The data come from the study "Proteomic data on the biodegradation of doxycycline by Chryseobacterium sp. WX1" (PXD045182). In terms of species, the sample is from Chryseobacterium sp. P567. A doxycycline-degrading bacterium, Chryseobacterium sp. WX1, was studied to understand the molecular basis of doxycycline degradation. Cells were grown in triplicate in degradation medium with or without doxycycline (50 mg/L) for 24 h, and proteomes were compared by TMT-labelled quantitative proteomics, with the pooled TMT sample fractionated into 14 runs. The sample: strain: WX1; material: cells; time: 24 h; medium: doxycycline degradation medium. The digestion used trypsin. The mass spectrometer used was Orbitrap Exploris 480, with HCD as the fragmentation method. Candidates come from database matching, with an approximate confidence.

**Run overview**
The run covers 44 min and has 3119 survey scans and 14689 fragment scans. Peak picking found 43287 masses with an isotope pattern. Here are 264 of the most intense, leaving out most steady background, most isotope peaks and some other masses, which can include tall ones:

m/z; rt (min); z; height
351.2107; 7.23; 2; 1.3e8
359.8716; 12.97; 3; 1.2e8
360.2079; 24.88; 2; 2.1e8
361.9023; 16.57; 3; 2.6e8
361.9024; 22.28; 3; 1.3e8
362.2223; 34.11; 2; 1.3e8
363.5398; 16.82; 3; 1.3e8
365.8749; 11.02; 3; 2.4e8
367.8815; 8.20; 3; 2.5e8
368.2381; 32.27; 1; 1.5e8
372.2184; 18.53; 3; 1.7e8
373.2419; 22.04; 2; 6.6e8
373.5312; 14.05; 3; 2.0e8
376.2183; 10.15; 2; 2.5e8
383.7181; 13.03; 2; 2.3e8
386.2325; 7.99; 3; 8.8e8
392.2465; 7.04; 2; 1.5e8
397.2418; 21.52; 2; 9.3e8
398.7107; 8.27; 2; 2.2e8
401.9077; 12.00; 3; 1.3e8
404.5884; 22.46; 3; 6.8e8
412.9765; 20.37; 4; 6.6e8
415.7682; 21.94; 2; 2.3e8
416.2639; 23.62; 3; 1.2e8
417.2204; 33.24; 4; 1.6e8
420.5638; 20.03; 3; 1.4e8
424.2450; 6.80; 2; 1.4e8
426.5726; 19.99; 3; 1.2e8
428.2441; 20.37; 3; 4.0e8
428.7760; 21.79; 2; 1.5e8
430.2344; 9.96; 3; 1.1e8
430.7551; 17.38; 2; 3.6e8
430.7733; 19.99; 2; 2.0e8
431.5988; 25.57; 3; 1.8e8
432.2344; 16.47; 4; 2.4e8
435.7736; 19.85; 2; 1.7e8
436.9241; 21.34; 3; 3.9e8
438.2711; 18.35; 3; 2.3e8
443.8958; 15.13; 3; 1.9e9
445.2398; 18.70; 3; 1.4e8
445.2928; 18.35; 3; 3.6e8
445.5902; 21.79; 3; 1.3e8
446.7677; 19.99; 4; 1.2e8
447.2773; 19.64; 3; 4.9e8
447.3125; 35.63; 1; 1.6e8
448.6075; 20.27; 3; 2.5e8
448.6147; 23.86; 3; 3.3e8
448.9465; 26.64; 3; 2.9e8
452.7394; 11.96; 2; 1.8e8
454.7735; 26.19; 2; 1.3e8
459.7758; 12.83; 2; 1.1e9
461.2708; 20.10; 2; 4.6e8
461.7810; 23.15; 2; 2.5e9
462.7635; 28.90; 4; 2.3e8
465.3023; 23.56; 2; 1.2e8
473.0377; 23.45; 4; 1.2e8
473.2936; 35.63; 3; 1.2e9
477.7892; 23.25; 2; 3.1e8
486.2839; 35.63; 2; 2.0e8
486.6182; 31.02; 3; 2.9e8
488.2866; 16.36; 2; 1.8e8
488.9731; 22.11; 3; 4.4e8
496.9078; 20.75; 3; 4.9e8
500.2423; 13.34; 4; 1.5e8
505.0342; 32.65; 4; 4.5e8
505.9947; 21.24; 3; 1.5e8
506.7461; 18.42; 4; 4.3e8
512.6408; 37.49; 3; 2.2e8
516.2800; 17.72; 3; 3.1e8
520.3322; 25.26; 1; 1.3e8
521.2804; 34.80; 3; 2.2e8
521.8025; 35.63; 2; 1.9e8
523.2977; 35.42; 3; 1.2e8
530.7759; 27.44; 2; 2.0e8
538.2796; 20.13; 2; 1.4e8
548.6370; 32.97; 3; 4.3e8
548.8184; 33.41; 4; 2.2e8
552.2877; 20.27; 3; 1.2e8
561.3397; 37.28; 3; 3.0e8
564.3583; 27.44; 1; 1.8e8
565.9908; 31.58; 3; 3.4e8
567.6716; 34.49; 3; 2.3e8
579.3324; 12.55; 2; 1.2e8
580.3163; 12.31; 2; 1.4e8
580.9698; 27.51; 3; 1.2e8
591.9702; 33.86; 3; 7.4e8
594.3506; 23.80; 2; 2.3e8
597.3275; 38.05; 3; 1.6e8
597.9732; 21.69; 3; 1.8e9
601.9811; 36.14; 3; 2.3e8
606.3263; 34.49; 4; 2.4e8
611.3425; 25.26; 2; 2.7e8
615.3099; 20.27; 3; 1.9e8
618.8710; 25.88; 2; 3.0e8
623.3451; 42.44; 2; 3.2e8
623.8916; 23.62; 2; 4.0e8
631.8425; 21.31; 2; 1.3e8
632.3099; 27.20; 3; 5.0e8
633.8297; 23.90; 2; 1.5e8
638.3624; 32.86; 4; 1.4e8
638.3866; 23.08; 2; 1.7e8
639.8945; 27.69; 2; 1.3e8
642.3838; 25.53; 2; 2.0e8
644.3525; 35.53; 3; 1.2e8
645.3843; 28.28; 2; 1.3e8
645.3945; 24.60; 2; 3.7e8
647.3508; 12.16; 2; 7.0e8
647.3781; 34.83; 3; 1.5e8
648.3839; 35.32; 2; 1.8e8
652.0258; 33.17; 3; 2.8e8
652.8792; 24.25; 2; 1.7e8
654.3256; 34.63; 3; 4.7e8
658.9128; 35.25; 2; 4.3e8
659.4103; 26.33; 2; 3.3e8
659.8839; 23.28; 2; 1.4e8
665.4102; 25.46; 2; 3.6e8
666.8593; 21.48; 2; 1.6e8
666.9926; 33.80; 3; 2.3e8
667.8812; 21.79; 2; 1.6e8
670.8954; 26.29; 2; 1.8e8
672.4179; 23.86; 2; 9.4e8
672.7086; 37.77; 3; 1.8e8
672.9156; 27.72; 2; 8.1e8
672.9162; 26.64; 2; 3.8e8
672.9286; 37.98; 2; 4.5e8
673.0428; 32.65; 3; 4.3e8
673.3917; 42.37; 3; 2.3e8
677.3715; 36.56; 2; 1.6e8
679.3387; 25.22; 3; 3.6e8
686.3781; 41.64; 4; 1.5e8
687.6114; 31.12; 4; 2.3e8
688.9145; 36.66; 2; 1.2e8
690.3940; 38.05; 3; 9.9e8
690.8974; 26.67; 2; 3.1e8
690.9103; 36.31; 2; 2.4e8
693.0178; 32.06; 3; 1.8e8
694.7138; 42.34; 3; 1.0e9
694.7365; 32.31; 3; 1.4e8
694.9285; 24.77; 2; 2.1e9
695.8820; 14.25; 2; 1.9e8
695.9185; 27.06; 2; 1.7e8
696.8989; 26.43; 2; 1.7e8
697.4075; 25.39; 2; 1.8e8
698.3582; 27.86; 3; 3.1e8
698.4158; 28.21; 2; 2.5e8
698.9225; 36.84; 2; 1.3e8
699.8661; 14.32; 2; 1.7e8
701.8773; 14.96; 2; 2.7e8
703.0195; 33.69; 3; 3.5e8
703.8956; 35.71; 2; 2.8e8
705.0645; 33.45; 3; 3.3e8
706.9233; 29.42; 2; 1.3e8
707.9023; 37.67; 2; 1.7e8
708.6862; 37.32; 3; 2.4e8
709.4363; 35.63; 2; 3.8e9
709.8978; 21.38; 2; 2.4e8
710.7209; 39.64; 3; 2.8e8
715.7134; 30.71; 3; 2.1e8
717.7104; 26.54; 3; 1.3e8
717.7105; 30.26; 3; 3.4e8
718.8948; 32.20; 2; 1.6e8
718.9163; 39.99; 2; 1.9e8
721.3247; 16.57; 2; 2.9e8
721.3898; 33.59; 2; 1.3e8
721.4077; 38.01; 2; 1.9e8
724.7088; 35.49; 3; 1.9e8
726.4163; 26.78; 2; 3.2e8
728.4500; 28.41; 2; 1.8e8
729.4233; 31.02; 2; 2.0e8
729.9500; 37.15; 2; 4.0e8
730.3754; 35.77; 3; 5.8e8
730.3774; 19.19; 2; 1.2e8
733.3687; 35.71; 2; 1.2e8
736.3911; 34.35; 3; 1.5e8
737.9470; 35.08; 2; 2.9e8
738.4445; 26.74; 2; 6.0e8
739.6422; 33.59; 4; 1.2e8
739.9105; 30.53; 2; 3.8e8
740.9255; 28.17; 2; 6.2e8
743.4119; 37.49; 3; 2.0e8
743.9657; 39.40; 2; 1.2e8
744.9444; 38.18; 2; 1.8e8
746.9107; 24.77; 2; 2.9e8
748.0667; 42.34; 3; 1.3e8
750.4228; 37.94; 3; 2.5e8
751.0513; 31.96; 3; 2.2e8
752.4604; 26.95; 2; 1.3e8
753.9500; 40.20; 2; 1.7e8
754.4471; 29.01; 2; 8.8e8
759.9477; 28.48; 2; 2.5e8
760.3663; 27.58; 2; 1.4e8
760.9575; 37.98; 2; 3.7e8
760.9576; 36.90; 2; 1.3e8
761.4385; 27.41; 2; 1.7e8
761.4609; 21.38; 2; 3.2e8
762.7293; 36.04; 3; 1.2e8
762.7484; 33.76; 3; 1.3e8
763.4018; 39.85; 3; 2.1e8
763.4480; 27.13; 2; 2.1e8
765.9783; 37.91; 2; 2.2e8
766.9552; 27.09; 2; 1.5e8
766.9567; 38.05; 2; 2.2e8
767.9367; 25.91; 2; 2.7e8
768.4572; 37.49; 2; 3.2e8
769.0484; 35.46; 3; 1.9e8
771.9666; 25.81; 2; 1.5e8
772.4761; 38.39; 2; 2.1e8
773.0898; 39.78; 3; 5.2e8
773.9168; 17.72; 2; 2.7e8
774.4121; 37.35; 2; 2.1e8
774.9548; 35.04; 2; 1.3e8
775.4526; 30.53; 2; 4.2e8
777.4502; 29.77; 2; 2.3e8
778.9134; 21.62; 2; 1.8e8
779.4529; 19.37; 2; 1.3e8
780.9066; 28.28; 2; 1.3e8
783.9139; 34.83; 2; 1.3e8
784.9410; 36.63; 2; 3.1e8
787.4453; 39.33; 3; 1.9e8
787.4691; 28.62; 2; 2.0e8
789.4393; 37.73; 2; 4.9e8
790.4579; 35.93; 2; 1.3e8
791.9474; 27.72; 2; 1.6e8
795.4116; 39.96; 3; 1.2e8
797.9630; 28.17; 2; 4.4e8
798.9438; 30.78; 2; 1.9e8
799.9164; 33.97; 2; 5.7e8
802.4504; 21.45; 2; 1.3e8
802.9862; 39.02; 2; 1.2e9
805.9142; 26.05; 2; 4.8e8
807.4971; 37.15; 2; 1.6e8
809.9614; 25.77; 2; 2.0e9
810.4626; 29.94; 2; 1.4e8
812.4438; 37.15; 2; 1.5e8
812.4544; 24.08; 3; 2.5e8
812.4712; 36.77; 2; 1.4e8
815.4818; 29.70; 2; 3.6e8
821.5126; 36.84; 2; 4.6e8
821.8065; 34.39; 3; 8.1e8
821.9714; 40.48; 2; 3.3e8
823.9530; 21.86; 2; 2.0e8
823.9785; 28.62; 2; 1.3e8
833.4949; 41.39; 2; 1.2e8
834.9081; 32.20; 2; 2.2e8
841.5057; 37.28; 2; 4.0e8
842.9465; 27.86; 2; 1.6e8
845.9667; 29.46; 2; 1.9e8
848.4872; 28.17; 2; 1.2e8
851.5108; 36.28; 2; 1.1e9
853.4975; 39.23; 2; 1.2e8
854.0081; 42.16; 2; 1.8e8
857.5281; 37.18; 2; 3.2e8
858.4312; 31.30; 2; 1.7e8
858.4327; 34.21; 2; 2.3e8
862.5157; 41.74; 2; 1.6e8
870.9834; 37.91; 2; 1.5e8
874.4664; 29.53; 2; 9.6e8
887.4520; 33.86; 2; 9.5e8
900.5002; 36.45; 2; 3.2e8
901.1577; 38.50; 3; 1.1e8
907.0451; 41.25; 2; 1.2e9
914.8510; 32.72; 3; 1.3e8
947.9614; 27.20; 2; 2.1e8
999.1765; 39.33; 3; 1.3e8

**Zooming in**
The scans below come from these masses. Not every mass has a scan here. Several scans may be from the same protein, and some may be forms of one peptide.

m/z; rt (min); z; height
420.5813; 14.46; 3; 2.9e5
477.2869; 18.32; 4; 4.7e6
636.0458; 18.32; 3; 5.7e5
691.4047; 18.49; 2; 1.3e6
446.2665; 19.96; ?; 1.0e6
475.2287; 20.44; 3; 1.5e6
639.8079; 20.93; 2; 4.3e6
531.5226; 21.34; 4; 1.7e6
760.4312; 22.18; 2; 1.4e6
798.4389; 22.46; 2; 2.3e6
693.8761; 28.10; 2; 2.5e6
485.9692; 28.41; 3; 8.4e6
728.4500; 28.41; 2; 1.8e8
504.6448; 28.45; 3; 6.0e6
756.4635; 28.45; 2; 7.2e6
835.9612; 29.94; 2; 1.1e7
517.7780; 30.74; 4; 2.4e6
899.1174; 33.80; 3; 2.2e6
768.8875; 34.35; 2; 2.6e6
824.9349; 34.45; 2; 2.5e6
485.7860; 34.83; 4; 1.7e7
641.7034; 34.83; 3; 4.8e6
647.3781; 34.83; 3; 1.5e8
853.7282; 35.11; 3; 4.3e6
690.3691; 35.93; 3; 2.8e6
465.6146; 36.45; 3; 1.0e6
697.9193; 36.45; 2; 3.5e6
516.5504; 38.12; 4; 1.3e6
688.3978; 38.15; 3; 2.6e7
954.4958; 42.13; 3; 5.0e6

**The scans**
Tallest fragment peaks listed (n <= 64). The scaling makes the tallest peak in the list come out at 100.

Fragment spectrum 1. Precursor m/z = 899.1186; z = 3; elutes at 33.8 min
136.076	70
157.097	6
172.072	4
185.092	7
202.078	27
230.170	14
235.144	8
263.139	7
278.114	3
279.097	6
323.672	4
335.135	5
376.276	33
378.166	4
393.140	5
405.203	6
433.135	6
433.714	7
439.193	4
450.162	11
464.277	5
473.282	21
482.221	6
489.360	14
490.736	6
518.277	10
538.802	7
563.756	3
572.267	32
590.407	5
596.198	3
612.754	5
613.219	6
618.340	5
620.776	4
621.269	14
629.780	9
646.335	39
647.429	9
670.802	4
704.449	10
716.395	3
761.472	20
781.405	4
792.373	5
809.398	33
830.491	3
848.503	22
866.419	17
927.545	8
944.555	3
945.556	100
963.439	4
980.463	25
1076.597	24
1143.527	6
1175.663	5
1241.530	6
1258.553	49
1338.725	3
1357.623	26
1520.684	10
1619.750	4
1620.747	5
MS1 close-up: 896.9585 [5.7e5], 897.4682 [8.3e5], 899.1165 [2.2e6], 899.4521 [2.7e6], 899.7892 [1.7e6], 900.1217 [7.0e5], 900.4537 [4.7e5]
Peak assignments: immonium Y at 136.076, int P[Oxidation]A-CO at 157.097, int GN at 172.072, int P[Oxidation]A at 185.092, intact tag at 230.170, int VY-CO at 235.144, int VY at 263.139, int NY at 278.114, int YD at 279.097, int YGN at 335.135, y_1 at 376.276, int YDV at 378.166, int NYD at 393.140, int GNYD at 450.162, y_8-H2O²⁺ at 464.277, y_8²⁺ at 473.282, y_2 at 489.360, b_3 at 518.277, y_9²⁺ at 538.802, y_3 at 590.407, a_4 at 618.340, b_4 at 646.335, y_4 at 647.429, y_5 at 704.449, y_6 at 761.472, a_5 at 781.405, b_5-NH3 at 792.373, b_5 at 809.398, b_6 at 866.419, y_8-H2O at 927.545, y_8 at 945.556, b_7-NH3 at 963.439, b_7 at 980.463, y_9 at 1076.597, b_8 at 1143.527, y_10 at 1175.663, b_9-NH3 at 1241.530, b_9 at 1258.553, y_11 at 1338.725, b_10 at 1357.623, b_11 at 1520.684, b_12 at 1619.750, b_12 M+1 at 1620.747
Top hit: [TMT6plex]-SSNQYGNYDVYVMP[Oxidation]AGGGTIK[TMT6plex]
How sure: almost certain
Protein: Tricorn protease homolog (EU348_13715, A0A411DP80, Chryseobacterium indologenes)

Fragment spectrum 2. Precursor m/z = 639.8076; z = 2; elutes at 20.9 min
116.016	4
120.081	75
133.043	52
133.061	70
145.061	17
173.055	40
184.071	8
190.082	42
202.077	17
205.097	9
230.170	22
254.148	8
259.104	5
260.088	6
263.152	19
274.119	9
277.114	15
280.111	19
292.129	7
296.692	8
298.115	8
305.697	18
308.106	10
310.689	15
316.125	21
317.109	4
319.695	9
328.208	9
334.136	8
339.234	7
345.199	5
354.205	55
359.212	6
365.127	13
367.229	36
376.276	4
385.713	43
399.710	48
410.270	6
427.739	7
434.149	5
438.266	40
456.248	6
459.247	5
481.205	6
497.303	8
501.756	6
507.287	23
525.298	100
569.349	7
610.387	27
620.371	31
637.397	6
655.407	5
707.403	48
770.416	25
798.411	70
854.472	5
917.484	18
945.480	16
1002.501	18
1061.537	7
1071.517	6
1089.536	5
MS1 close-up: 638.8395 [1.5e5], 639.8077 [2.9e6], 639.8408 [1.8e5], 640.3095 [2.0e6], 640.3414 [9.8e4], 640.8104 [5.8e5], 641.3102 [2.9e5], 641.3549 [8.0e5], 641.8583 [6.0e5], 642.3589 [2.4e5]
Peak assignments: immonium F at 120.081, immonium C(cam) at 133.043, y_1 at 133.061, int GS at 145.061, y_2-NH3 at 173.055, y_2 at 190.082, int FG at 205.097, intact tag at 230.170, y_3-H2O at 259.104, y_3-NH3 at 260.088, int FGS-H2O at 274.119, y_3 at 277.114, int C[Carbamidomethyl]F-CO at 280.111, int FGS at 292.129, int C[Carbamidomethyl]F at 308.106, y_4-H2O at 316.125, y_4-NH3 at 317.109, y_4 at 334.136, a_1 at 339.234, int C[Carbamidomethyl]FG at 365.127, b_1 at 367.229, b_5²⁺ at 399.710, a_2 at 410.270, b_2 at 438.266, y_5 at 481.205, a_3 at 497.303, b_7²⁺ at 501.756, b_3-H2O at 507.287, b_3 at 525.298, b_4-H2O at 620.371, a_5 at 770.416, b_5 at 798.411, a_6 at 917.484, b_6 at 945.480, b_7 at 1002.501, a_8 at 1061.537, b_8-H2O at 1071.517, b_8 at 1089.536
Top hit: [TMT6plex]-HASIC[Carbamidomethyl]FGSGN
How sure: almost certain
Protein: Aldehyde dehydrogenase family protein (EG352_12460, A0AAD0YX26, Chryseobacterium indologenes)

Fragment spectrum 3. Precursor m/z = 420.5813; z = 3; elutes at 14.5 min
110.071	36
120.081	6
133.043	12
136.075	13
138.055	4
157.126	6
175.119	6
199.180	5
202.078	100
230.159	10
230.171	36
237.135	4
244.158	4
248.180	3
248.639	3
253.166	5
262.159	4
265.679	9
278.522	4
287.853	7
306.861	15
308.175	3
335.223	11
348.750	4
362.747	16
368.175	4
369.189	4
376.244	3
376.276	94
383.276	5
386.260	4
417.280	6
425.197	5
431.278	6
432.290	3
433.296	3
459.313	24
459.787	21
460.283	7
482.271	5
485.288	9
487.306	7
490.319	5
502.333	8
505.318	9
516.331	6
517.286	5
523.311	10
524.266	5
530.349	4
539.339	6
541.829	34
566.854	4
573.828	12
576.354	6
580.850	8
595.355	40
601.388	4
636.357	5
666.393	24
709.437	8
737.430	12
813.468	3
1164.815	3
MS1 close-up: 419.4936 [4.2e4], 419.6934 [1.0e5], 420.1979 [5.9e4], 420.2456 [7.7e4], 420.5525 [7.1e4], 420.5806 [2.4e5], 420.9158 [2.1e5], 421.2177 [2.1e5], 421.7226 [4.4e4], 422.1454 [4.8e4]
Peak assignments: a_2 at 199.180, y_2-CH4SO²⁺ at 230.159, intact tag at 230.171, y_2²⁺ at 262.159, int RPD at 369.189, y_1 at 376.276, b_3 at 383.276, y_2-CH4SO at 459.313, int LRPD at 482.271, y_7-CH4SO²⁺ at 485.288, y_7²⁺ at 517.286, y_2 at 523.311, y_3-CH4SO at 530.349, y_8-CH4SO²⁺ at 541.829, y_8²⁺ at 573.828, b_5 at 595.355, y_4-CH4SO at 601.388, b_6 at 666.393, a_7 at 709.437, b_7 at 737.430, y_6-CH4SO at 813.468
Top hit: ILRPDAAM[Oxidation]K[TMT6plex]
How sure: almost certain
Protein: Ecotin (EU348_02910, A0A411DIG8, Chryseobacterium indologenes)

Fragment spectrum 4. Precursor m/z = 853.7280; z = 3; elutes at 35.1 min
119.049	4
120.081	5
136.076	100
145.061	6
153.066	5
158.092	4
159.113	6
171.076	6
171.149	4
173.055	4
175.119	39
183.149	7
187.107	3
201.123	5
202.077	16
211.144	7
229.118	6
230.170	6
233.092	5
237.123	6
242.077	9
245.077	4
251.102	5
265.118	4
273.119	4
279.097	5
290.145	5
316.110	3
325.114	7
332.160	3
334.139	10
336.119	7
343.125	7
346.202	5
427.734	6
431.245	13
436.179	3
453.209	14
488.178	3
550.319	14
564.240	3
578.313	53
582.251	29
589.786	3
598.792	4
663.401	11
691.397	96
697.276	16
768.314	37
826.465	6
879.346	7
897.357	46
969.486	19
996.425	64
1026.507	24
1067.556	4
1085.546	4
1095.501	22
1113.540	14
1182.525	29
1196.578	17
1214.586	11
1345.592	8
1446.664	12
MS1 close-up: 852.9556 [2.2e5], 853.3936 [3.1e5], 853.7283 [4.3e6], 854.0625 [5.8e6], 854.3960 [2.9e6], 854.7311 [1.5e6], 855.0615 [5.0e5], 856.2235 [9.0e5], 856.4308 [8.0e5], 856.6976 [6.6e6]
Peak assignments: immonium F at 120.081, immonium Y at 136.076, int GS at 145.061, y_1-NH3 at 158.092, int SV-CO at 159.113, int N[Deamidated]G at 173.055, y_1 at 175.119, int SV at 187.107, int VE-CO at 201.123, int VE at 229.118, intact tag at 230.170, int YS-H2O at 233.092, int TY-CO at 237.123, int DE at 245.077, int YS at 251.102, int TY at 265.118, y_2-NH3 at 273.119, int YN[Deamidated] at 279.097, y_2 at 290.145, int YN[Deamidated]G at 336.119, b_2 at 431.245, y_3-NH3 at 436.179, y_3 at 453.209, a_3 at 550.319, y_4-H2O at 564.240, b_3 at 578.313, y_4 at 582.251, a_4 at 663.401, b_4 at 691.397, y_5 at 697.276, y_6 at 768.314, y_7-H2O at 879.346, y_7 at 897.357, b_6 at 969.486, y_8 at 996.425, b_7 at 1026.507, a_8 at 1085.546, y_9 at 1095.501, b_8 at 1113.540, y_10 at 1182.525, b_9-H2O at 1196.578, b_9 at 1214.586, y_11 at 1345.592
Top hit: [TMT6plex]-SNFLYN[Deamidated]GSTYSVVEADEYDR
How sure: almost certain
Protein: UDP-N-acetylmuramate--L-alanine ligase (murC, A0AAD0YXH2, Chryseobacterium indologenes)

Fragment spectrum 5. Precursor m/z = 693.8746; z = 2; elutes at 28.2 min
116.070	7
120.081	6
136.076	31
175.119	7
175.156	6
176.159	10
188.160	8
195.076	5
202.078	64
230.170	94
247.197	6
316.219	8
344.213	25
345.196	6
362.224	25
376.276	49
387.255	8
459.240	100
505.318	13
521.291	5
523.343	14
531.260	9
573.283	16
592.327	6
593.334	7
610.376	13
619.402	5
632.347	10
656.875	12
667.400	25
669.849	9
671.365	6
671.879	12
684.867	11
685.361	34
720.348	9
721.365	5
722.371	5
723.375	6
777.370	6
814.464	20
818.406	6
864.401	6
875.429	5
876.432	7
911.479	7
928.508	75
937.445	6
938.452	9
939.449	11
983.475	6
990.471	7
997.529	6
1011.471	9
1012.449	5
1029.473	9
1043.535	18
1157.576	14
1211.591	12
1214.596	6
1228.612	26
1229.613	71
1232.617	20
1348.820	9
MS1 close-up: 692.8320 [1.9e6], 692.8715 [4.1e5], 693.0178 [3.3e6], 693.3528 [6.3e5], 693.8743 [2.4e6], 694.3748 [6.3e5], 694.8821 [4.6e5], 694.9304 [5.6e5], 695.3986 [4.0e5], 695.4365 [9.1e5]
Peak assignments: immonium F at 120.081, intact tag at 230.170, a_1 at 316.219, b_1 at 344.213, y_1 at 376.276, b_2 at 459.240, y_2 at 523.343, b_3 at 573.283, y_3 at 610.376, y_4 at 667.400, p-H2O²⁺ at 684.867, p-NH3²⁺ at 685.361, b_4 at 720.348, b_5 at 777.370, y_5 at 814.464, b_6 at 864.401, y_6-NH3 at 911.479, y_6 at 928.508, a_7 at 983.475, b_7 at 1011.471, y_7 at 1043.535
Top hit: [TMT6plex]-NN[Deamidated]NFGSFK[TMT6plex]
How sure: almost certain
Protein: Tricorn protease homolog (EU348_13715, A0A411DP80, Chryseobacterium indologenes)

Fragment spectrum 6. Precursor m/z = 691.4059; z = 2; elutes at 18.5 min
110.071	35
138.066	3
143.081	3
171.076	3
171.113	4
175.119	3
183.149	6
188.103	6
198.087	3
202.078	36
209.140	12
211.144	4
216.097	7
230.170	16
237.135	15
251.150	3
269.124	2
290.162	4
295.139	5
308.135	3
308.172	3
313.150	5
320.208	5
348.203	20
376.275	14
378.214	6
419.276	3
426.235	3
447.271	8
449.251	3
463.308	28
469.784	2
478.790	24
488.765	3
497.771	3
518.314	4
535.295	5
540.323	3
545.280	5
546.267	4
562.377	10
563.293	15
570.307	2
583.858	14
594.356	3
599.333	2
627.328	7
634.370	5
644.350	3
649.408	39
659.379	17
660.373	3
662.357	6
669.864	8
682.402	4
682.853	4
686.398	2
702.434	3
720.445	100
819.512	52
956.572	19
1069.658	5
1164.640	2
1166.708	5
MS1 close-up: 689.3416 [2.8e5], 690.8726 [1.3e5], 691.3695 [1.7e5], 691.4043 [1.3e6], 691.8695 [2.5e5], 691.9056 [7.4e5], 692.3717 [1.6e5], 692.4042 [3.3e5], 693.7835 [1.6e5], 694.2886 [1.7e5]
Peak assignments: immonium H at 110.071, int VA at 171.113, int PL-CO at 183.149, a_2 at 188.103, b_2-H2O at 198.087, int HV-CO at 209.140, int PL at 211.144, b_2 at 216.097, intact tag at 230.170, int HV at 237.135, int LH at 251.150, b_3-H2O at 295.139, int HVA at 308.172, b_3 at 313.150, int PLH at 348.203, y_1 at 376.275, b_4 at 426.235, int PLHV at 447.271, int TPLH at 449.251, y_2 at 463.308, y_7-H2O²⁺ at 469.784, y_7²⁺ at 478.790, a_5 at 535.295, b_5-H2O at 545.280, b_5-NH3 at 546.267, y_3 at 562.377, b_5 at 563.293, y_9²⁺ at 583.858, a_6 at 634.370, b_6-H2O at 644.350, y_4 at 649.408, b_6 at 662.357, p-H2O²⁺ at 682.402, y_5-H2O at 702.434, y_5 at 720.445, y_6 at 819.512, y_7 at 956.572, y_8 at 1069.658, y_9 at 1166.708
Top hit: NTPLHVASVSK[TMT6plex]
How sure: almost certain
Protein: Serine hydrolase (EG352_13575, A0A3G5YXZ4, Chryseobacterium indologenes)

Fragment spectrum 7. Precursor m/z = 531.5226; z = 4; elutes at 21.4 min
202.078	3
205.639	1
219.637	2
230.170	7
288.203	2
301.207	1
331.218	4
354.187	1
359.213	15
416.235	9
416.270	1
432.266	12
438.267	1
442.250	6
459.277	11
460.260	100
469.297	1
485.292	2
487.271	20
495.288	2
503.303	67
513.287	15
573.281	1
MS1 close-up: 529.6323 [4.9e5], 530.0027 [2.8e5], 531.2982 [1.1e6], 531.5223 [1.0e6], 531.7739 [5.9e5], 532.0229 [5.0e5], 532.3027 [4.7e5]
Peak assignments: no ion series assigned
Top hit: no peptide assigned

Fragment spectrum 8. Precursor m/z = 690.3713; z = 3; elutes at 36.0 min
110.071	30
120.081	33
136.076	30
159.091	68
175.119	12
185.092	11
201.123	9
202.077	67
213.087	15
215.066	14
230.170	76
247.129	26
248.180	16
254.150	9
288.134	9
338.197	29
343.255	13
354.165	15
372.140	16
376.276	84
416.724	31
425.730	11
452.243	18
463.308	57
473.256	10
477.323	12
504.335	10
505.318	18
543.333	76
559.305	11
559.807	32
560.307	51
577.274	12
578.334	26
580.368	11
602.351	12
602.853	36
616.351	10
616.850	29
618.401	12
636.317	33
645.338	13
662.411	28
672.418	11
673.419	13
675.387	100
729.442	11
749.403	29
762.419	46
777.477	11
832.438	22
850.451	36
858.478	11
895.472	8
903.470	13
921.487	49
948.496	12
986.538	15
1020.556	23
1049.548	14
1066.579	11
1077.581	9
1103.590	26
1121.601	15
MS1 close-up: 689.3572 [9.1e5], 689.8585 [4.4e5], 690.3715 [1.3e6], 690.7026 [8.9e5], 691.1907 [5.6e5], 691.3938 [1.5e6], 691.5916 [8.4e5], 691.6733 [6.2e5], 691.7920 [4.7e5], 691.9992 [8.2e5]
Peak assignments: immonium Y at 136.076, immonium W at 159.091, int SP at 185.092, int VT at 201.123, int PD at 213.087, intact tag at 230.170, int TW at 288.134, y_4²⁺ at 338.197, y_1 at 376.276, y_2 at 463.308, b_2 at 473.256, y_3 at 578.334, b_3 at 636.317, y_4 at 675.387, b_4 at 749.403, y_5 at 762.419, b_5-H2O at 832.438, b_5 at 850.451, b_6-H2O at 903.470, b_6 at 921.487, y_6 at 948.496, b_7 at 1020.556, y_7 at 1049.548, b_8-H2O at 1103.590, b_8 at 1121.601
Top hit: [TMT6plex]-DQYLTAVTWSPDSK[TMT6plex]
How sure: almost certain
Protein: S9 family peptidase (EU348_13910, A0A411DPE0, Chryseobacterium indologenes)

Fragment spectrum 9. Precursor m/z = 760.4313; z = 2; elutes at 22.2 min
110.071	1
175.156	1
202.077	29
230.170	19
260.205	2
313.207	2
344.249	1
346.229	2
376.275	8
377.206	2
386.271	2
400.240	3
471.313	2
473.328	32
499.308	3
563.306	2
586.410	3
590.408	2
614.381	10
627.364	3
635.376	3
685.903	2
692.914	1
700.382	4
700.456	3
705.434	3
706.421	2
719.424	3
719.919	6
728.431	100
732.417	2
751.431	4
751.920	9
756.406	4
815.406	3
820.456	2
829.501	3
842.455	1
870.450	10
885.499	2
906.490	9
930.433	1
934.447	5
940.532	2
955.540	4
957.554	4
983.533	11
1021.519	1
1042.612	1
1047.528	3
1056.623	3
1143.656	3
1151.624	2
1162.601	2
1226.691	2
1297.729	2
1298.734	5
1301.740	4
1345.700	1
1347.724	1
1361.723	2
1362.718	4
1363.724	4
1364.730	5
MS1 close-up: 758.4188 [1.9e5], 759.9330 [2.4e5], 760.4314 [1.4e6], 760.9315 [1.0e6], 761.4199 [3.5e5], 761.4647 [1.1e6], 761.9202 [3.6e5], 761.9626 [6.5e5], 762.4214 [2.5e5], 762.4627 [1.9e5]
Peak assignments: intact tag at 230.170, y_1 at 376.275, b_1 at 377.206, b_2-CH4SO at 400.240, y_2 at 473.328, b_3-CH4SO at 499.308, b_3 at 563.306, y_3 at 586.410, b_4-CH4SO at 627.364, y_4 at 700.456, p-CH4SO²⁺ at 728.431, p-H2O²⁺ at 751.431, p-NH3²⁺ at 751.920, b_5-CH4SO at 756.406, y_5 at 829.501, b_6-CH4SO at 870.450, b_6 at 934.447, y_6-NH3 at 940.532, y_6 at 957.554, b_7-CH4SO at 983.533, b_7 at 1047.528, y_7 at 1056.623, y_8 at 1143.656
Top hit: [TMT6plex]-M[Oxidation]SVQENIPK[TMT6plex]
How sure: almost certain
Protein: Uncharacterized protein (EU348_12900, A0A411DNS8, Chryseobacterium indologenes)

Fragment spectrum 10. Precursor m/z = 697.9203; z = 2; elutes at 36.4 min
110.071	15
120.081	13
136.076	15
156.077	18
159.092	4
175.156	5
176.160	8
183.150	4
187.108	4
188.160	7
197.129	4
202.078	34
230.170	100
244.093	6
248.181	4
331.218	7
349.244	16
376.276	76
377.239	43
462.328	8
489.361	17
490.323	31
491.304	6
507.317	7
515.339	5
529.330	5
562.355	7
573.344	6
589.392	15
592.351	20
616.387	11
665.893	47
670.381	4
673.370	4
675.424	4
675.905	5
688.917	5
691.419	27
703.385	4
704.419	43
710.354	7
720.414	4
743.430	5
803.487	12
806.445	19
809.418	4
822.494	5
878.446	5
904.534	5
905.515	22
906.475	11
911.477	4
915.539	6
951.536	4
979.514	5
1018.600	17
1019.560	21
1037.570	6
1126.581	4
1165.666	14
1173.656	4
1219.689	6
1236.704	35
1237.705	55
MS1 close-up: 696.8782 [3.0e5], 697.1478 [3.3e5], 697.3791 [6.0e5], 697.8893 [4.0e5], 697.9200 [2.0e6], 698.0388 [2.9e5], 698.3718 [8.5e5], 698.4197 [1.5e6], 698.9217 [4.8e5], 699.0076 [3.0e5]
Peak assignments: immonium F at 120.081, intact tag at 230.170, b_1 at 331.218, y_1 at 376.276, y_2 at 489.361, b_3 at 573.344, y_4 at 675.424, p-H2O²⁺ at 688.917, b_4 at 720.414, y_5 at 822.494, b_6 at 906.475, y_6 at 951.536, b_7 at 1019.560
Top hit: [TMT6plex]-TLEFADLK[TMT6plex]
How sure: almost certain
Protein: 23S rRNA (Uracil(1939)-C(5))-methyltransferase RlmD (rlmD, A0A411DI34, Chryseobacterium indologenes)

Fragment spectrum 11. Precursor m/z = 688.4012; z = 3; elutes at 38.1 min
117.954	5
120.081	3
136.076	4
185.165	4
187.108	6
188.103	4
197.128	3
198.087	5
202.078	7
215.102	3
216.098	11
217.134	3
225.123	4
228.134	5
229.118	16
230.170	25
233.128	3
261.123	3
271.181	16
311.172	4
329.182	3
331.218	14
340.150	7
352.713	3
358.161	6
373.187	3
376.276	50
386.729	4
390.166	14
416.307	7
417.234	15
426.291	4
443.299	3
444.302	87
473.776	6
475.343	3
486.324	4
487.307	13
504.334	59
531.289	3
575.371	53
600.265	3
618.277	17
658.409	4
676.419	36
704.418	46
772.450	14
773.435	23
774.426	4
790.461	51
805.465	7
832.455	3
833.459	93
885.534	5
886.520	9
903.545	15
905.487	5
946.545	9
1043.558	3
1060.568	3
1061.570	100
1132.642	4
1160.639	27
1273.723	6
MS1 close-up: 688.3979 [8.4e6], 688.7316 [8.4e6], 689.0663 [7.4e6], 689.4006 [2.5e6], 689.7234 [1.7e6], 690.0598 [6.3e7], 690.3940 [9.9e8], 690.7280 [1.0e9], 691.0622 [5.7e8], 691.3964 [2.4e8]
Peak assignments: immonium Y at 136.076, int DV-CO at 187.108, int NT-CO at 188.103, int NT-H2O at 198.087, int DV at 215.102, int NT at 216.098, int IN at 228.134, int ID at 229.118, intact tag at 230.170, int PY-CO at 233.128, int PY at 261.123, int INT-H2O at 311.172, int INT at 329.182, b_1 at 331.218, int EID-H2O at 340.150, int EID at 358.161, y_1 at 376.276, y_5-H2O²⁺ at 386.729, int PYE at 390.166, a_2 at 416.307, b_2-H2O at 426.291, b_2 at 444.302, y_2-H2O at 486.324, y_2-NH3 at 487.307, y_2 at 504.334, y_3 at 575.371, int PYEID at 618.277, y_4-H2O at 658.409, y_4 at 676.419, b_4 at 704.418, y_5-H2O at 772.450, y_5-NH3 at 773.435, y_5 at 790.461, a_5 at 805.465, b_5 at 833.459, y_6-H2O at 885.534, y_6-NH3 at 886.520, y_6 at 903.545, b_6 at 946.545, b_7-H2O at 1043.558, b_7 at 1061.570, a_8 at 1132.642, b_8 at 1160.639, b_9 at 1273.723
Top hit: [TMT6plex]-TIPYEIDVINTAQK[TMT6plex]
How sure: highly likely
Protein: Protein BatD (EU348_03860, A0A411DIZ1, Chryseobacterium indologenes)

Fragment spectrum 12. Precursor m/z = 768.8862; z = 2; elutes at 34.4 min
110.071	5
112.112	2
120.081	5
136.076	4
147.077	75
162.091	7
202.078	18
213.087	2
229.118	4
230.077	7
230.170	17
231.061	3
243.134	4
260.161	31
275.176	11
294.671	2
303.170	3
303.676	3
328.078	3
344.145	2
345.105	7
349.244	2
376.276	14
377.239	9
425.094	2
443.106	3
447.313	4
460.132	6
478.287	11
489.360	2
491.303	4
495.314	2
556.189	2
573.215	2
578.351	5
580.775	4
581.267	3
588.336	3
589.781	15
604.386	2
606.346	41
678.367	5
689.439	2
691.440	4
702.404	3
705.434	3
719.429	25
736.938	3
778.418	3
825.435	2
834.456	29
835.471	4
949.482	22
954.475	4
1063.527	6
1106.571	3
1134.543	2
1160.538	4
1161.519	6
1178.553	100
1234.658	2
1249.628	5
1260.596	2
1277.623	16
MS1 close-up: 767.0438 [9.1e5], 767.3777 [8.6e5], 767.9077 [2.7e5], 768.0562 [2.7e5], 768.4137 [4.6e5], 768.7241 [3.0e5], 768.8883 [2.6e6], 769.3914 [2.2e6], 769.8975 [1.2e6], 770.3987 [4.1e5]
Peak assignments: immonium F at 120.081, y_1 at 147.077, int LD at 229.118, int DN at 230.077, intact tag at 230.170, int DD at 231.061, y_2-NH3 at 243.134, y_2 at 260.161, int LDD at 344.145, int DDN at 345.105, a_1 at 349.244, b_1 at 377.239, int DDND at 460.132, b_2 at 478.287, a_3 at 578.351, b_3-H2O at 588.336, b_3 at 606.346, b_4-NH3 at 702.404, b_4 at 719.429, b_5 at 834.456, b_6 at 949.482, b_7 at 1063.527, y_10 at 1160.538, b_8-NH3 at 1161.519, b_8 at 1178.553, a_9 at 1249.628, b_9-NH3 at 1260.596, b_9 at 1277.623
Top hit: [TMT6plex]-FTQLDDNDVIQ
How sure: highly likely
Protein: HD domain-containing protein (EG352_10255, A0AAD0Z044, Chryseobacterium indologenes)

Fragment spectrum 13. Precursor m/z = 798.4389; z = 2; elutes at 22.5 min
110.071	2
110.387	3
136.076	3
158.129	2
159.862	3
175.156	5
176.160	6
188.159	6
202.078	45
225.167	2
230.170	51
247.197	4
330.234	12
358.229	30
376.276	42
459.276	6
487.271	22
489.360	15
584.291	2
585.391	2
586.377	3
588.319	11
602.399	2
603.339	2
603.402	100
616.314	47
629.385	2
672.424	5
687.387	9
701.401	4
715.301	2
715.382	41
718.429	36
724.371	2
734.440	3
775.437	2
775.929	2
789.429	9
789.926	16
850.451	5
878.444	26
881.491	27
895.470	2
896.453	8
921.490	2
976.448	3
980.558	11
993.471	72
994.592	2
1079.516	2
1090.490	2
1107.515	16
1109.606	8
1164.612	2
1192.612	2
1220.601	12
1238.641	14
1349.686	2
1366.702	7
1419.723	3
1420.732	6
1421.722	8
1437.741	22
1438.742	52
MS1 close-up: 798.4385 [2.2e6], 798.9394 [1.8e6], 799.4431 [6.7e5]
Peak assignments: immonium Y at 136.076, intact tag at 230.170, a_1 at 330.234, b_1 at 358.229, y_1 at 376.276, a_2 at 459.276, b_2 at 487.271, y_2 at 489.360, y_3-H2O at 585.391, y_3-NH3 at 586.377, a_3 at 588.319, y_3 at 603.402, b_3 at 616.314, a_4 at 687.387, y_4-NH3 at 701.401, b_4 at 715.382, y_4 at 718.429, p-H2O²⁺ at 789.429, p-NH3²⁺ at 789.926, a_5 at 850.451, b_5 at 878.444, y_5 at 881.491, b_6-NH3 at 976.448, y_6 at 980.558, b_6 at 993.471, a_7 at 1079.516, b_7-NH3 at 1090.490, b_7 at 1107.515, y_7 at 1109.606, b_8 at 1220.601, y_8 at 1238.641
Top hit: [TMT6plex]-QEEVYN[Deamidated]NIK[TMT6plex]
How sure: almost certain
Protein: 23S rRNA (Uracil(1939)-C(5))-methyltransferase RlmD (rlmD, A0A411DI34, Chryseobacterium indologenes)

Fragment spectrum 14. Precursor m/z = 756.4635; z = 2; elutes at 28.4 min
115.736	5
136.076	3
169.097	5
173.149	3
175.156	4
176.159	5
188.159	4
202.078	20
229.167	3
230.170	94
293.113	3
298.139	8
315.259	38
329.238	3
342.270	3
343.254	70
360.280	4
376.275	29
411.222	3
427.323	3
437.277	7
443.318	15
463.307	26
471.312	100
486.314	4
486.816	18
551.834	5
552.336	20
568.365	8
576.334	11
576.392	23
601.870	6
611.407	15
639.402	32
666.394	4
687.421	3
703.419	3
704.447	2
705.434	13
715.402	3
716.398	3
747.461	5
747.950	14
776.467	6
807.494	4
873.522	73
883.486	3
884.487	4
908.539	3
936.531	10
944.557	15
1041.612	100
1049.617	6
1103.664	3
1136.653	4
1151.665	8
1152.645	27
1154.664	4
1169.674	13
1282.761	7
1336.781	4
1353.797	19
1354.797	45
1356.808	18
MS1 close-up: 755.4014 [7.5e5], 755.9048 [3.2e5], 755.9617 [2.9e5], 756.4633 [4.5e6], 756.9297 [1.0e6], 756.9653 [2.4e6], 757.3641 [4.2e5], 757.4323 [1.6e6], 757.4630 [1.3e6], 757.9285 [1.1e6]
Peak assignments: int PA at 169.097, intact tag at 230.170, int PAE at 298.139, a_1 at 315.259, b_1 at 343.254, y_1 at 376.275, int PAEL at 411.222, a_2 at 443.318, y_2 at 463.307, b_2 at 471.312, b_3 at 568.365, y_9-H2O²⁺ at 576.334, y_3 at 576.392, a_4 at 611.407, b_4 at 639.402, y_4-H2O at 687.421, y_4 at 705.434, p-H2O²⁺ at 747.461, p-NH3²⁺ at 747.950, y_5 at 776.467, b_6 at 807.494, y_6 at 873.522, a_7 at 908.539, b_7 at 936.531, y_7 at 944.557, y_8 at 1041.612, b_8 at 1049.617, b_9 at 1136.653, y_9-H2O at 1151.665, y_9-NH3 at 1152.645, y_9 at 1169.674
Top hit: [TMT6plex]-IQPAPAELSK[TMT6plex]
How sure: almost certain
Protein: Serine hydrolase (EG352_13575, A0A3G5YXZ4, Chryseobacterium indologenes)

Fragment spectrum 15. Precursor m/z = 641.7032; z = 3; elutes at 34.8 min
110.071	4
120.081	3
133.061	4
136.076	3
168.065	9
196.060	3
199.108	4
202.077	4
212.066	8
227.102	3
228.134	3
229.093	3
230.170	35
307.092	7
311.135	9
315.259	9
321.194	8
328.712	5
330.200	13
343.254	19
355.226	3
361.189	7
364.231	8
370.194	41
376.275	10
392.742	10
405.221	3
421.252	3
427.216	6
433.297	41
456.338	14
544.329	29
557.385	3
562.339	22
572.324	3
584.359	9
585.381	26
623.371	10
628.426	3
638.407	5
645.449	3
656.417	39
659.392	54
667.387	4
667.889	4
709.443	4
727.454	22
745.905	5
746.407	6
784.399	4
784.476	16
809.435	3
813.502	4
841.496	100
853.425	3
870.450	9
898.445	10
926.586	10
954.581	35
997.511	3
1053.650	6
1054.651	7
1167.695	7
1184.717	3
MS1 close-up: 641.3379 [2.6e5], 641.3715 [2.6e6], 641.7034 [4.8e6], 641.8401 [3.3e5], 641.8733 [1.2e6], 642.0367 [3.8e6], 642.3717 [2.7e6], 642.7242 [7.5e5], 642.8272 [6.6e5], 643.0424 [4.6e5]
Peak assignments: int PE-CO at 199.108, int NN[Ammonia-loss] at 212.066, int PE at 227.102, int GGL at 228.134, intact tag at 230.170, int VNN[Ammonia-loss] at 311.135, a_1 at 315.259, y_4-H2O²⁺ at 321.194, y_4²⁺ at 330.200, b_1 at 343.254, y_5-NH3²⁺ at 370.194, y_1 at 376.275, y_6-NH3²⁺ at 427.216, y_2 at 433.297, b_2 at 456.338, y_3-H2O at 544.329, a_3 at 557.385, y_3 at 562.339, b_3 at 585.381, a_4 at 628.426, b_4-H2O at 638.407, b_4 at 656.417, y_4 at 659.392, b_5-H2O at 709.443, b_5 at 727.454, b_6 at 784.476, a_7 at 813.502, b_7 at 841.496, y_6-NH3 at 853.425, y_6 at 870.450, a_8 at 926.586, b_8 at 954.581, b_9 at 1053.650, b_9 M+1 at 1054.651, b_10 at 1167.695
Top hit: [TMT6plex]-IIEAAGGLVNN[Ammonia-loss]PEGK[TMT6plex]
How sure: more likely than not
Other candidates: [TMT6plex]-IIEAAGGLVN[Ammonia-loss]NPEGK[TMT6plex], less likely
Protein: NUDIX domain-containing protein (EU348_03555, A0A411DIT4, Chryseobacterium indologenes)

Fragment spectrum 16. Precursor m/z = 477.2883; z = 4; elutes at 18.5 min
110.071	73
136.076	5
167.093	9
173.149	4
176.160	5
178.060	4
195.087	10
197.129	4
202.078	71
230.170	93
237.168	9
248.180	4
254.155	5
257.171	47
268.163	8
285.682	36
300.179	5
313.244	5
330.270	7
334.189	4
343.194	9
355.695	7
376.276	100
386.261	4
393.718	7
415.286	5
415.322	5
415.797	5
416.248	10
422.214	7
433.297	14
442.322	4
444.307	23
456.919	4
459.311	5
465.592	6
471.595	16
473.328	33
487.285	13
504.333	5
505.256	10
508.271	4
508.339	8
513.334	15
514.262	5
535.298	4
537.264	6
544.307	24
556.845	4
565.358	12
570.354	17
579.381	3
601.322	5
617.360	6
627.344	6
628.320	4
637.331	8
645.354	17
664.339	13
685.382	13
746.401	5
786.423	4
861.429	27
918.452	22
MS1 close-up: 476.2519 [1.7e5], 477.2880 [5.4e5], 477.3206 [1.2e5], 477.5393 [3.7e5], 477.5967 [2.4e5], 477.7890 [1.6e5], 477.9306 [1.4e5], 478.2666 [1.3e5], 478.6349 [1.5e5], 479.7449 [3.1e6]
Peak assignments: immonium H at 110.071, intact tag at 230.170, y_2²⁺ at 237.168, y_1 at 376.276, y_3²⁺ at 415.797, b_4 at 422.214, y_4²⁺ at 444.307, y_2 at 473.328, y_5²⁺ at 508.339, b_5 at 535.298, y_6-NH3²⁺ at 556.845, y_6²⁺ at 565.358, b_6 at 664.339
Top hit: LNHGIEINQGK[TMT6plex]PK[TMT6plex]
How sure: almost certain
Protein: Elongation factor G (fusA, A0A411DPR5, Chryseobacterium indologenes)

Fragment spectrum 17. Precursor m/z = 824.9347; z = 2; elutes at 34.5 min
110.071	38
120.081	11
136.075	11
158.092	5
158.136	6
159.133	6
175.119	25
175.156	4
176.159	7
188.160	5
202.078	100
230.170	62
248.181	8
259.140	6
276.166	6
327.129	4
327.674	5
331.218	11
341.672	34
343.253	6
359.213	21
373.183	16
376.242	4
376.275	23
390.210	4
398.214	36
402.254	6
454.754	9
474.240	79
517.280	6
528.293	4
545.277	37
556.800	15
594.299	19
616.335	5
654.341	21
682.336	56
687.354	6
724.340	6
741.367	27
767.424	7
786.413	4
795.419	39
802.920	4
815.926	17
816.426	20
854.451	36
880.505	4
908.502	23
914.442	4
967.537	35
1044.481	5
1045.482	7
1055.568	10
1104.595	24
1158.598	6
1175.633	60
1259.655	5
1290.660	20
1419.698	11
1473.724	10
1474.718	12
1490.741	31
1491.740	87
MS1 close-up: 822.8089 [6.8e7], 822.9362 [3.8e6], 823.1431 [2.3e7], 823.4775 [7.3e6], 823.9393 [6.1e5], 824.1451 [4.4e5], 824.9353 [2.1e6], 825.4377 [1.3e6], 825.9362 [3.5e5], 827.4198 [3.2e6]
Peak assignments: immonium H at 110.071, immonium F at 120.081, y_1-NH3 at 158.092, y_1 at 175.119, intact tag at 230.170, y_2-NH3 at 259.140, y_2 at 276.166, a_1 at 331.218, b_1 at 359.213, y_3-NH3 at 373.183, y_3 at 390.210, b_6²⁺ at 454.754, b_2 at 474.240, a_3 at 517.280, b_7²⁺ at 528.293, b_3 at 545.277, b_8²⁺ at 556.800, y_5 at 594.299, a_4 at 654.341, b_4 at 682.336, b_10²⁺ at 687.354, y_6-NH3 at 724.340, y_6 at 741.367, a_5 at 767.424, b_5 at 795.419, p-H2O²⁺ at 815.926, p-NH3²⁺ at 816.426, y_7 at 854.451, a_6 at 880.505, b_6 at 908.502, y_8 at 967.537, b_7 at 1055.568, y_9 at 1104.595, y_10-NH3 at 1158.598, y_10 at 1175.633, b_9 at 1259.655, y_11 at 1290.660
Top hit: [TMT6plex]-EDAHLLFGFNTR
How sure: almost certain
Protein: Holliday junction branch migration complex subunit RuvA (ruvA, A0A411DSN0, Chryseobacterium indologenes)

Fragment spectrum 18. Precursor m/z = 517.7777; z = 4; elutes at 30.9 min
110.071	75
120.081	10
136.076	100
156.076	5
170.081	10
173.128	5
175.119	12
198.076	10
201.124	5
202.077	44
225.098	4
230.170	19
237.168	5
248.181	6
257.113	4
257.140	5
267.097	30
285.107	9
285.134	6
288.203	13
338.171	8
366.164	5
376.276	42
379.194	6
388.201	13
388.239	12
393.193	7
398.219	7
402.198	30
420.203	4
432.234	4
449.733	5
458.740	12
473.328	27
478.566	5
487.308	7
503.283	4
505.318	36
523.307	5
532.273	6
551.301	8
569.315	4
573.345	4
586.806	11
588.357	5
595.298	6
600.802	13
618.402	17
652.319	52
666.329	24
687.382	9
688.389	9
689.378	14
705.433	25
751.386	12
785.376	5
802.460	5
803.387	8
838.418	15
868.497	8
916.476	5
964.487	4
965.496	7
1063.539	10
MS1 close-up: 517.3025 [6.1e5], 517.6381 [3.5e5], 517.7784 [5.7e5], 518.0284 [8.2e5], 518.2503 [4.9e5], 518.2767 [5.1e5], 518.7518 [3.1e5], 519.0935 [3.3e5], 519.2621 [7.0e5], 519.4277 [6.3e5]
Peak assignments: immonium H at 110.071, immonium F at 120.081, immonium Y at 136.076, int SL-CO at 173.128, int SL at 201.124, intact tag at 230.170, int FH-CO at 257.140, int FH at 285.134, y_1 at 376.276, b_2 at 388.239, b_5-H2O²⁺ at 393.193, int HLF at 398.219, b_5²⁺ at 402.198, b_6-H2O²⁺ at 449.733, b_6²⁺ at 458.740, y_2-H2O at 487.308, y_6²⁺ at 503.283, y_2 at 505.318, a_3 at 523.307, b_7²⁺ at 532.273, b_3 at 551.301, b_8²⁺ at 600.802, y_3 at 618.402, b_4 at 666.329, y_4 at 705.433, b_5-H2O at 785.376, b_5 at 803.387, y_5 at 868.497, b_6 at 916.476, b_7 at 1063.539
Top hit: [TMT6plex]-TGYN[Deamidated]HLFHYSLEK[TMT6plex]
How sure: almost certain
Protein: S9 family peptidase (EU348_13910, A0A411DPE0, Chryseobacterium indologenes)

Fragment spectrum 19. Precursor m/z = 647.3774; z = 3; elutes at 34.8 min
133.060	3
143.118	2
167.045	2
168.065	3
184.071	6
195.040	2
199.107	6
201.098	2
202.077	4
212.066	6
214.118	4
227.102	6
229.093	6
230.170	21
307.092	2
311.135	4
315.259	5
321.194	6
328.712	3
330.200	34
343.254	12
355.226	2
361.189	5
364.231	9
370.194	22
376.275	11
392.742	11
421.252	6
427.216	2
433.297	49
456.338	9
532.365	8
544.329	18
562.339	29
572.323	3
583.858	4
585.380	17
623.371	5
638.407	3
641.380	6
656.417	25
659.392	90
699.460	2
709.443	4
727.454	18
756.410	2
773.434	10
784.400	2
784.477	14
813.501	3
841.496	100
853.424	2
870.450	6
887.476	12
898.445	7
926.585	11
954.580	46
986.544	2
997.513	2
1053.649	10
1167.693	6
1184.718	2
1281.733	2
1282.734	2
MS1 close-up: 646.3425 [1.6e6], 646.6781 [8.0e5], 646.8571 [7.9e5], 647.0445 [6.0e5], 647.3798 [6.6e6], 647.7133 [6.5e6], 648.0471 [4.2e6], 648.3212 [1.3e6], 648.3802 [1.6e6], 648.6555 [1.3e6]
Peak assignments: int PE-CO at 199.107, int NN-CO at 201.098, int VN at 214.118, int PE at 227.102, int NN at 229.093, intact tag at 230.170, a_1 at 315.259, y_4-H2O²⁺ at 321.194, y_4²⁺ at 330.200, b_1 at 343.254, y_1 at 376.275, y_2 at 433.297, b_2 at 456.338, y_3-H2O at 544.329, y_3 at 562.339, b_3 at 585.380, b_4-H2O at 638.407, p-H2O³⁺ at 641.380, b_4 at 656.417, y_4 at 659.392, a_5 at 699.460, b_5-H2O at 709.443, b_5 at 727.454, y_5-NH3 at 756.410, y_5 at 773.434, b_6 at 784.477, a_7 at 813.501, b_7 at 841.496, y_6-NH3 at 870.450, y_6 at 887.476, a_8 at 926.585, b_8 at 954.580, y_7 at 986.544, b_9 at 1053.649, b_10 at 1167.693, b_11 at 1281.733, b_11 M+1 at 1282.734
Top hit: [TMT6plex]-IIEAAGGLVNNPEGK[TMT6plex]
How sure: almost certain
Protein: NUDIX domain-containing protein (EU348_03555, A0A411DIT4, Chryseobacterium indologenes)

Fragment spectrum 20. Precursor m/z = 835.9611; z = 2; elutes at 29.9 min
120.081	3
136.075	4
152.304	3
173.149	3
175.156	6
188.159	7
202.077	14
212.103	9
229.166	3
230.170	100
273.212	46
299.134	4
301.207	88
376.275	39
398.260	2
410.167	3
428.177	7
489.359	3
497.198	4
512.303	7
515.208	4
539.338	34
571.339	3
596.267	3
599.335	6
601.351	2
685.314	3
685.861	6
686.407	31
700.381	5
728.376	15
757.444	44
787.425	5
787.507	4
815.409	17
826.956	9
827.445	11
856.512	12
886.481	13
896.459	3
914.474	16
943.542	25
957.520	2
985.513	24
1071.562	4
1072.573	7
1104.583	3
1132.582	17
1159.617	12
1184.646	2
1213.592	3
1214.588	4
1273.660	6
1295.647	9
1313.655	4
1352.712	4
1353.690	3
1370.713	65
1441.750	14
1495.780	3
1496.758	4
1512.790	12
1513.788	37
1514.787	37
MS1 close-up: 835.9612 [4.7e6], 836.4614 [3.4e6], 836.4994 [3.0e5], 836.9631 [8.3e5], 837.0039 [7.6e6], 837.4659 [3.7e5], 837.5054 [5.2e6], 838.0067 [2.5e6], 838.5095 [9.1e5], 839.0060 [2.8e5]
Peak assignments: immonium F at 120.081, immonium Y at 136.075, int PN at 212.103, intact tag at 230.170, a_1 at 273.212, int PNS at 299.134, b_1 at 301.207, y_1 at 376.275, b_2 at 398.260, int PNSE at 428.177, b_3 at 512.303, int PNSES at 515.208, y_2 at 539.338, a_4 at 571.339, b_4 at 599.335, y_10²⁺ at 685.861, y_3 at 686.407, a_5 at 700.381, b_5 at 728.376, y_4 at 757.444, b_6 at 815.409, p-H2O²⁺ at 826.956, p-NH3²⁺ at 827.445, y_5 at 856.512, a_7 at 886.481, b_7-H2O at 896.459, b_7 at 914.474, y_6 at 943.542, a_8 at 957.520, b_8 at 985.513, a_9 at 1104.583, b_9 at 1132.582, y_8 at 1159.617, y_9 at 1273.660, b_10 at 1295.647, y_10-H2O at 1352.712, y_10-NH3 at 1353.690, y_10 at 1370.713
Top hit: [TMT6plex]-APNSESVAFYK[TMT6plex]
How sure: almost certain
Protein: S9 family peptidase (EU348_13910, A0A411DPE0, Chryseobacterium indologenes)

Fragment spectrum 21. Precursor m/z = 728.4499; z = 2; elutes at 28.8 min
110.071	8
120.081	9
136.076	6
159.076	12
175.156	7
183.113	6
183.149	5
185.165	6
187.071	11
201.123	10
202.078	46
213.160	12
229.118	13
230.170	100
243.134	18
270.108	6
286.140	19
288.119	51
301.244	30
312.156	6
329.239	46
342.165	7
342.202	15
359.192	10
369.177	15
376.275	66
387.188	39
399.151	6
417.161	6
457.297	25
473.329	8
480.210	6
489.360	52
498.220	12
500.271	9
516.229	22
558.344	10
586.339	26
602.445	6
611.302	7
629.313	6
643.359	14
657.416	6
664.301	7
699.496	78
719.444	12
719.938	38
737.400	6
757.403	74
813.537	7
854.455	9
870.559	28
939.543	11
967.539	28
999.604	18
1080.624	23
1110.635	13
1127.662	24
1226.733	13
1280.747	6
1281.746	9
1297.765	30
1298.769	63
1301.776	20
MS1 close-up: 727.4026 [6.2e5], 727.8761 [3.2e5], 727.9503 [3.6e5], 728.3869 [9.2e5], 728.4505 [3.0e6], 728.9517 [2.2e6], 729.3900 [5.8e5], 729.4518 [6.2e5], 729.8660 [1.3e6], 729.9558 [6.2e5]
Peak assignments: int EG-CO at 159.076, int EG at 187.071, intact tag at 230.170, a_1 at 301.244, b_1 at 329.239, y_1 at 376.275, b_2 at 457.297, y_2 at 489.360, a_3 at 558.344, b_3 at 586.339, y_3 at 602.445, b_4 at 643.359, y_4 at 699.496, p-H2O²⁺ at 719.444, p-NH3²⁺ at 719.938, b_5 at 757.403, y_5 at 813.537, b_6 at 854.455, y_6 at 870.559, a_7 at 939.543, b_7 at 967.539, y_7 at 999.604, b_8 at 1080.624, y_8-NH3 at 1110.635, y_8 at 1127.662
Top hit: [TMT6plex]-VQEGNPILK[TMT6plex]
How sure: almost certain
Protein: Aldehyde dehydrogenase family protein (EG352_12460, A0AAD0YX26, Chryseobacterium indologenes)

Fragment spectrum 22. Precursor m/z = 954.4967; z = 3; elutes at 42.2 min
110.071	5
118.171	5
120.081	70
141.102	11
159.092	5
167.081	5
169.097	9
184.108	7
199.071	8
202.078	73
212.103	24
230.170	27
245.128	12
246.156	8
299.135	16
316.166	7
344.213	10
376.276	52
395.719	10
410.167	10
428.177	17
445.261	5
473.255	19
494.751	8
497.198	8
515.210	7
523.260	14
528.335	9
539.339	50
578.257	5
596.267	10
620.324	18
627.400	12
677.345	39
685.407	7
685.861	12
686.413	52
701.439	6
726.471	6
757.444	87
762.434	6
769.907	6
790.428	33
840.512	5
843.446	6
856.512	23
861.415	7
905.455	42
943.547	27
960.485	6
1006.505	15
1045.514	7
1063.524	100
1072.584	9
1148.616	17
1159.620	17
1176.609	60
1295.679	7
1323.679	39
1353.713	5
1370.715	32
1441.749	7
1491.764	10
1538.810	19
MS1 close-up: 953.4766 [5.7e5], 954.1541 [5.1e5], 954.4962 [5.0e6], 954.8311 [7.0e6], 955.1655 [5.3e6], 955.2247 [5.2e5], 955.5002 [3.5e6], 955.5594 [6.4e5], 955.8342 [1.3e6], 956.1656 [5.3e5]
Compared with scan 20, the neutral mass is about 1190.56 Da heavier. The peaks in common include scan 20's y_2, y_3, y_4, y_5, y_6, y_8, y_10 and y_10²⁺. Shifted by that mass: scan 20's b_1 to 1491.764 (b_12 here).
Peak assignments: immonium F at 120.081, int PA-CO at 141.102, int PA at 169.097, int PN-CO at 184.108, int PN at 212.103, intact tag at 230.170, int FP at 245.128, int PNS at 299.135, int FPA at 316.166, b_1 at 344.213, y_1 at 376.276, int PNSE at 428.177, a_2 at 445.261, b_2 at 473.255, int PNSES at 515.210, y_2 at 539.339, int PAPNSE at 596.267, b_3 at 620.324, b_4 at 677.345, y_10²⁺ at 685.861, y_3 at 686.413, y_4 at 757.444, a_5 at 762.434, y_12²⁺ at 769.907, b_5 at 790.428, y_13²⁺ at 843.446, y_5 at 856.512, b_6 at 905.455, y_6 at 943.547, b_7 at 1006.505, b_8-H2O at 1045.514, b_8 at 1063.524, y_7 at 1072.584, a_9 at 1148.616, y_8 at 1159.620, b_9 at 1176.609, a_10 at 1295.679, b_10 at 1323.679, y_10 at 1370.715, y_11 at 1441.749, b_12 at 1491.764, y_12 at 1538.810
Top hit: [TMT6plex]-NEFGIDTGIFPAPNSESVAFYK[TMT6plex]
How sure: almost certain
Protein: S9 family peptidase (EU348_13910, A0A411DPE0, Chryseobacterium indologenes)

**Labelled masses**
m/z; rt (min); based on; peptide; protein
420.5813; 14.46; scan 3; ILRPDAAM[Oxidation]K[TMT6plex]; Ecotin (A0A411DIG8)
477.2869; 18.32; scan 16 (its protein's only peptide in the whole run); LNHGIEINQGK[TMT6plex]PK[TMT6plex]; fusA (rests on one peptide)
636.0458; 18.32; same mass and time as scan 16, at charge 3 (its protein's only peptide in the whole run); LNHGIEINQGK[TMT6plex]PK[TMT6plex]; fusA (rests on one peptide)
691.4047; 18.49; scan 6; NTPLHVASVSK[TMT6plex]; Serine hydrolase (A0A3G5YXZ4)
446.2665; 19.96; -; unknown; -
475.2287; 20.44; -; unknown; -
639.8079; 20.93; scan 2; [TMT6plex]-HASIC[Carbamidomethyl]FGSGN; Aldehyde dehydrogenase family protein (A0AAD0YX26)
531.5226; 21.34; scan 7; unknown; -
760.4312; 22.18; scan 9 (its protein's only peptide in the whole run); [TMT6plex]-M[Oxidation]SVQENIPK[TMT6plex]; Uncharacterized protein (A0A411DNS8) (rests on one peptide)
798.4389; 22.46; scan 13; [TMT6plex]-QEEVYN[Deamidated]NIK[TMT6plex]; rlmD
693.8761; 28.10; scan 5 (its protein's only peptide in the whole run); [TMT6plex]-NN[Deamidated]NFGSFK[TMT6plex]; Tricorn protease homolog (A0A411DP80) (rests on one peptide)
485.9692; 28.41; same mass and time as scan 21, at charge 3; [TMT6plex]-VQEGNPILK[TMT6plex]; Aldehyde dehydrogenase family protein (A0AAD0YX26)
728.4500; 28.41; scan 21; [TMT6plex]-VQEGNPILK[TMT6plex]; Aldehyde dehydrogenase family protein (A0AAD0YX26)
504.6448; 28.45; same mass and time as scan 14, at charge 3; [TMT6plex]-IQPAPAELSK[TMT6plex]; Serine hydrolase (A0A3G5YXZ4)
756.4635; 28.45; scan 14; [TMT6plex]-IQPAPAELSK[TMT6plex]; Serine hydrolase (A0A3G5YXZ4)
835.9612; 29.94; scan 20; [TMT6plex]-APNSESVAFYK[TMT6plex]; S9 family peptidase (A0A411DPE0)
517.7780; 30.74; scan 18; [TMT6plex]-TGYN[Deamidated]HLFHYSLEK[TMT6plex]; S9 family peptidase (A0A411DPE0)
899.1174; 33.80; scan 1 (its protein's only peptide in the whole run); [TMT6plex]-SSNQYGNYDVYVMP[Oxidation]AGGGTIK[TMT6plex]; Tricorn protease homolog (A0A411DP80) (rests on one peptide)
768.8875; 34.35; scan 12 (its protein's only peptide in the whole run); [TMT6plex]-FTQLDDNDVIQ; HD domain-containing protein (A0AAD0Z044) (rests on one peptide)
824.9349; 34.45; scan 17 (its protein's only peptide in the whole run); [TMT6plex]-EDAHLLFGFNTR; ruvA (rests on one peptide)
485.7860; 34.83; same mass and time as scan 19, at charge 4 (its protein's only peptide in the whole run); [TMT6plex]-IIEAAGGLVNNPEGK[TMT6plex]; NUDIX domain-containing protein (A0A411DIT4) (rests on one peptide)
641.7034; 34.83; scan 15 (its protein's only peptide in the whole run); [TMT6plex]-IIEAAGGLVNN[Ammonia-loss]PEGK[TMT6plex] (site uncertain); NUDIX domain-containing protein (A0A411DIT4) (rests on one peptide)
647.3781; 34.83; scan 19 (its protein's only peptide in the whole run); [TMT6plex]-IIEAAGGLVNNPEGK[TMT6plex]; NUDIX domain-containing protein (A0A411DIT4) (rests on one peptide)
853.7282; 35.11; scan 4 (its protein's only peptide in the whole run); [TMT6plex]-SNFLYN[Deamidated]GSTYSVVEADEYDR; murC (rests on one peptide)
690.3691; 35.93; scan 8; [TMT6plex]-DQYLTAVTWSPDSK[TMT6plex]; S9 family peptidase (A0A411DPE0)
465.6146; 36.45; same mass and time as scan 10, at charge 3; [TMT6plex]-TLEFADLK[TMT6plex]; rlmD
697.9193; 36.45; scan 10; [TMT6plex]-TLEFADLK[TMT6plex]; rlmD
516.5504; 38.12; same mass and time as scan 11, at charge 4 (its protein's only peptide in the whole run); [TMT6plex]-TIPYEIDVINTAQK[TMT6plex]; Protein BatD (A0A411DIZ1) (rests on one peptide)
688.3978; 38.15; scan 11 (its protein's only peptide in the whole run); [TMT6plex]-TIPYEIDVINTAQK[TMT6plex]; Protein BatD (A0A411DIZ1) (rests on one peptide)
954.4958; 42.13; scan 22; [TMT6plex]-NEFGIDTGIFPAPNSESVAFYK[TMT6plex]; S9 family peptidase (A0A411DPE0)

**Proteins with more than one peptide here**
- Scans 1 and 5: 2 peptides of Tricorn protease homolog (EU348_13715, A0A411DP80, Chryseobacterium indologenes). These scans cover residues 81-101 and 129-136 of its 1056 residues.
- Scans 2 and 21: 2 peptides of Aldehyde dehydrogenase family protein (EG352_12460, A0AAD0YX26, Chryseobacterium indologenes). These scans cover residues 134-143 and 325-333 of its 430 residues.
- Scans 6 and 14: 2 peptides of Serine hydrolase (EG352_13575, A0A3G5YXZ4, Chryseobacterium indologenes). These scans cover residues 110-120 and 176-185 of its 420 residues.
- Scans 8, 18, 20 and 22: 4 peptides of S9 family peptidase (EU348_13910, A0A411DPE0, Chryseobacterium indologenes). These scans cover residues 182-203, 261-274 and 336-348 of its 712 residues.
- Scans 10 and 13: 2 peptides of 23S rRNA (Uracil(1939)-C(5))-methyltransferase RlmD (rlmD, A0A411DI34, Chryseobacterium indologenes). These scans cover residues 101-109 and 315-322 of its 470 residues.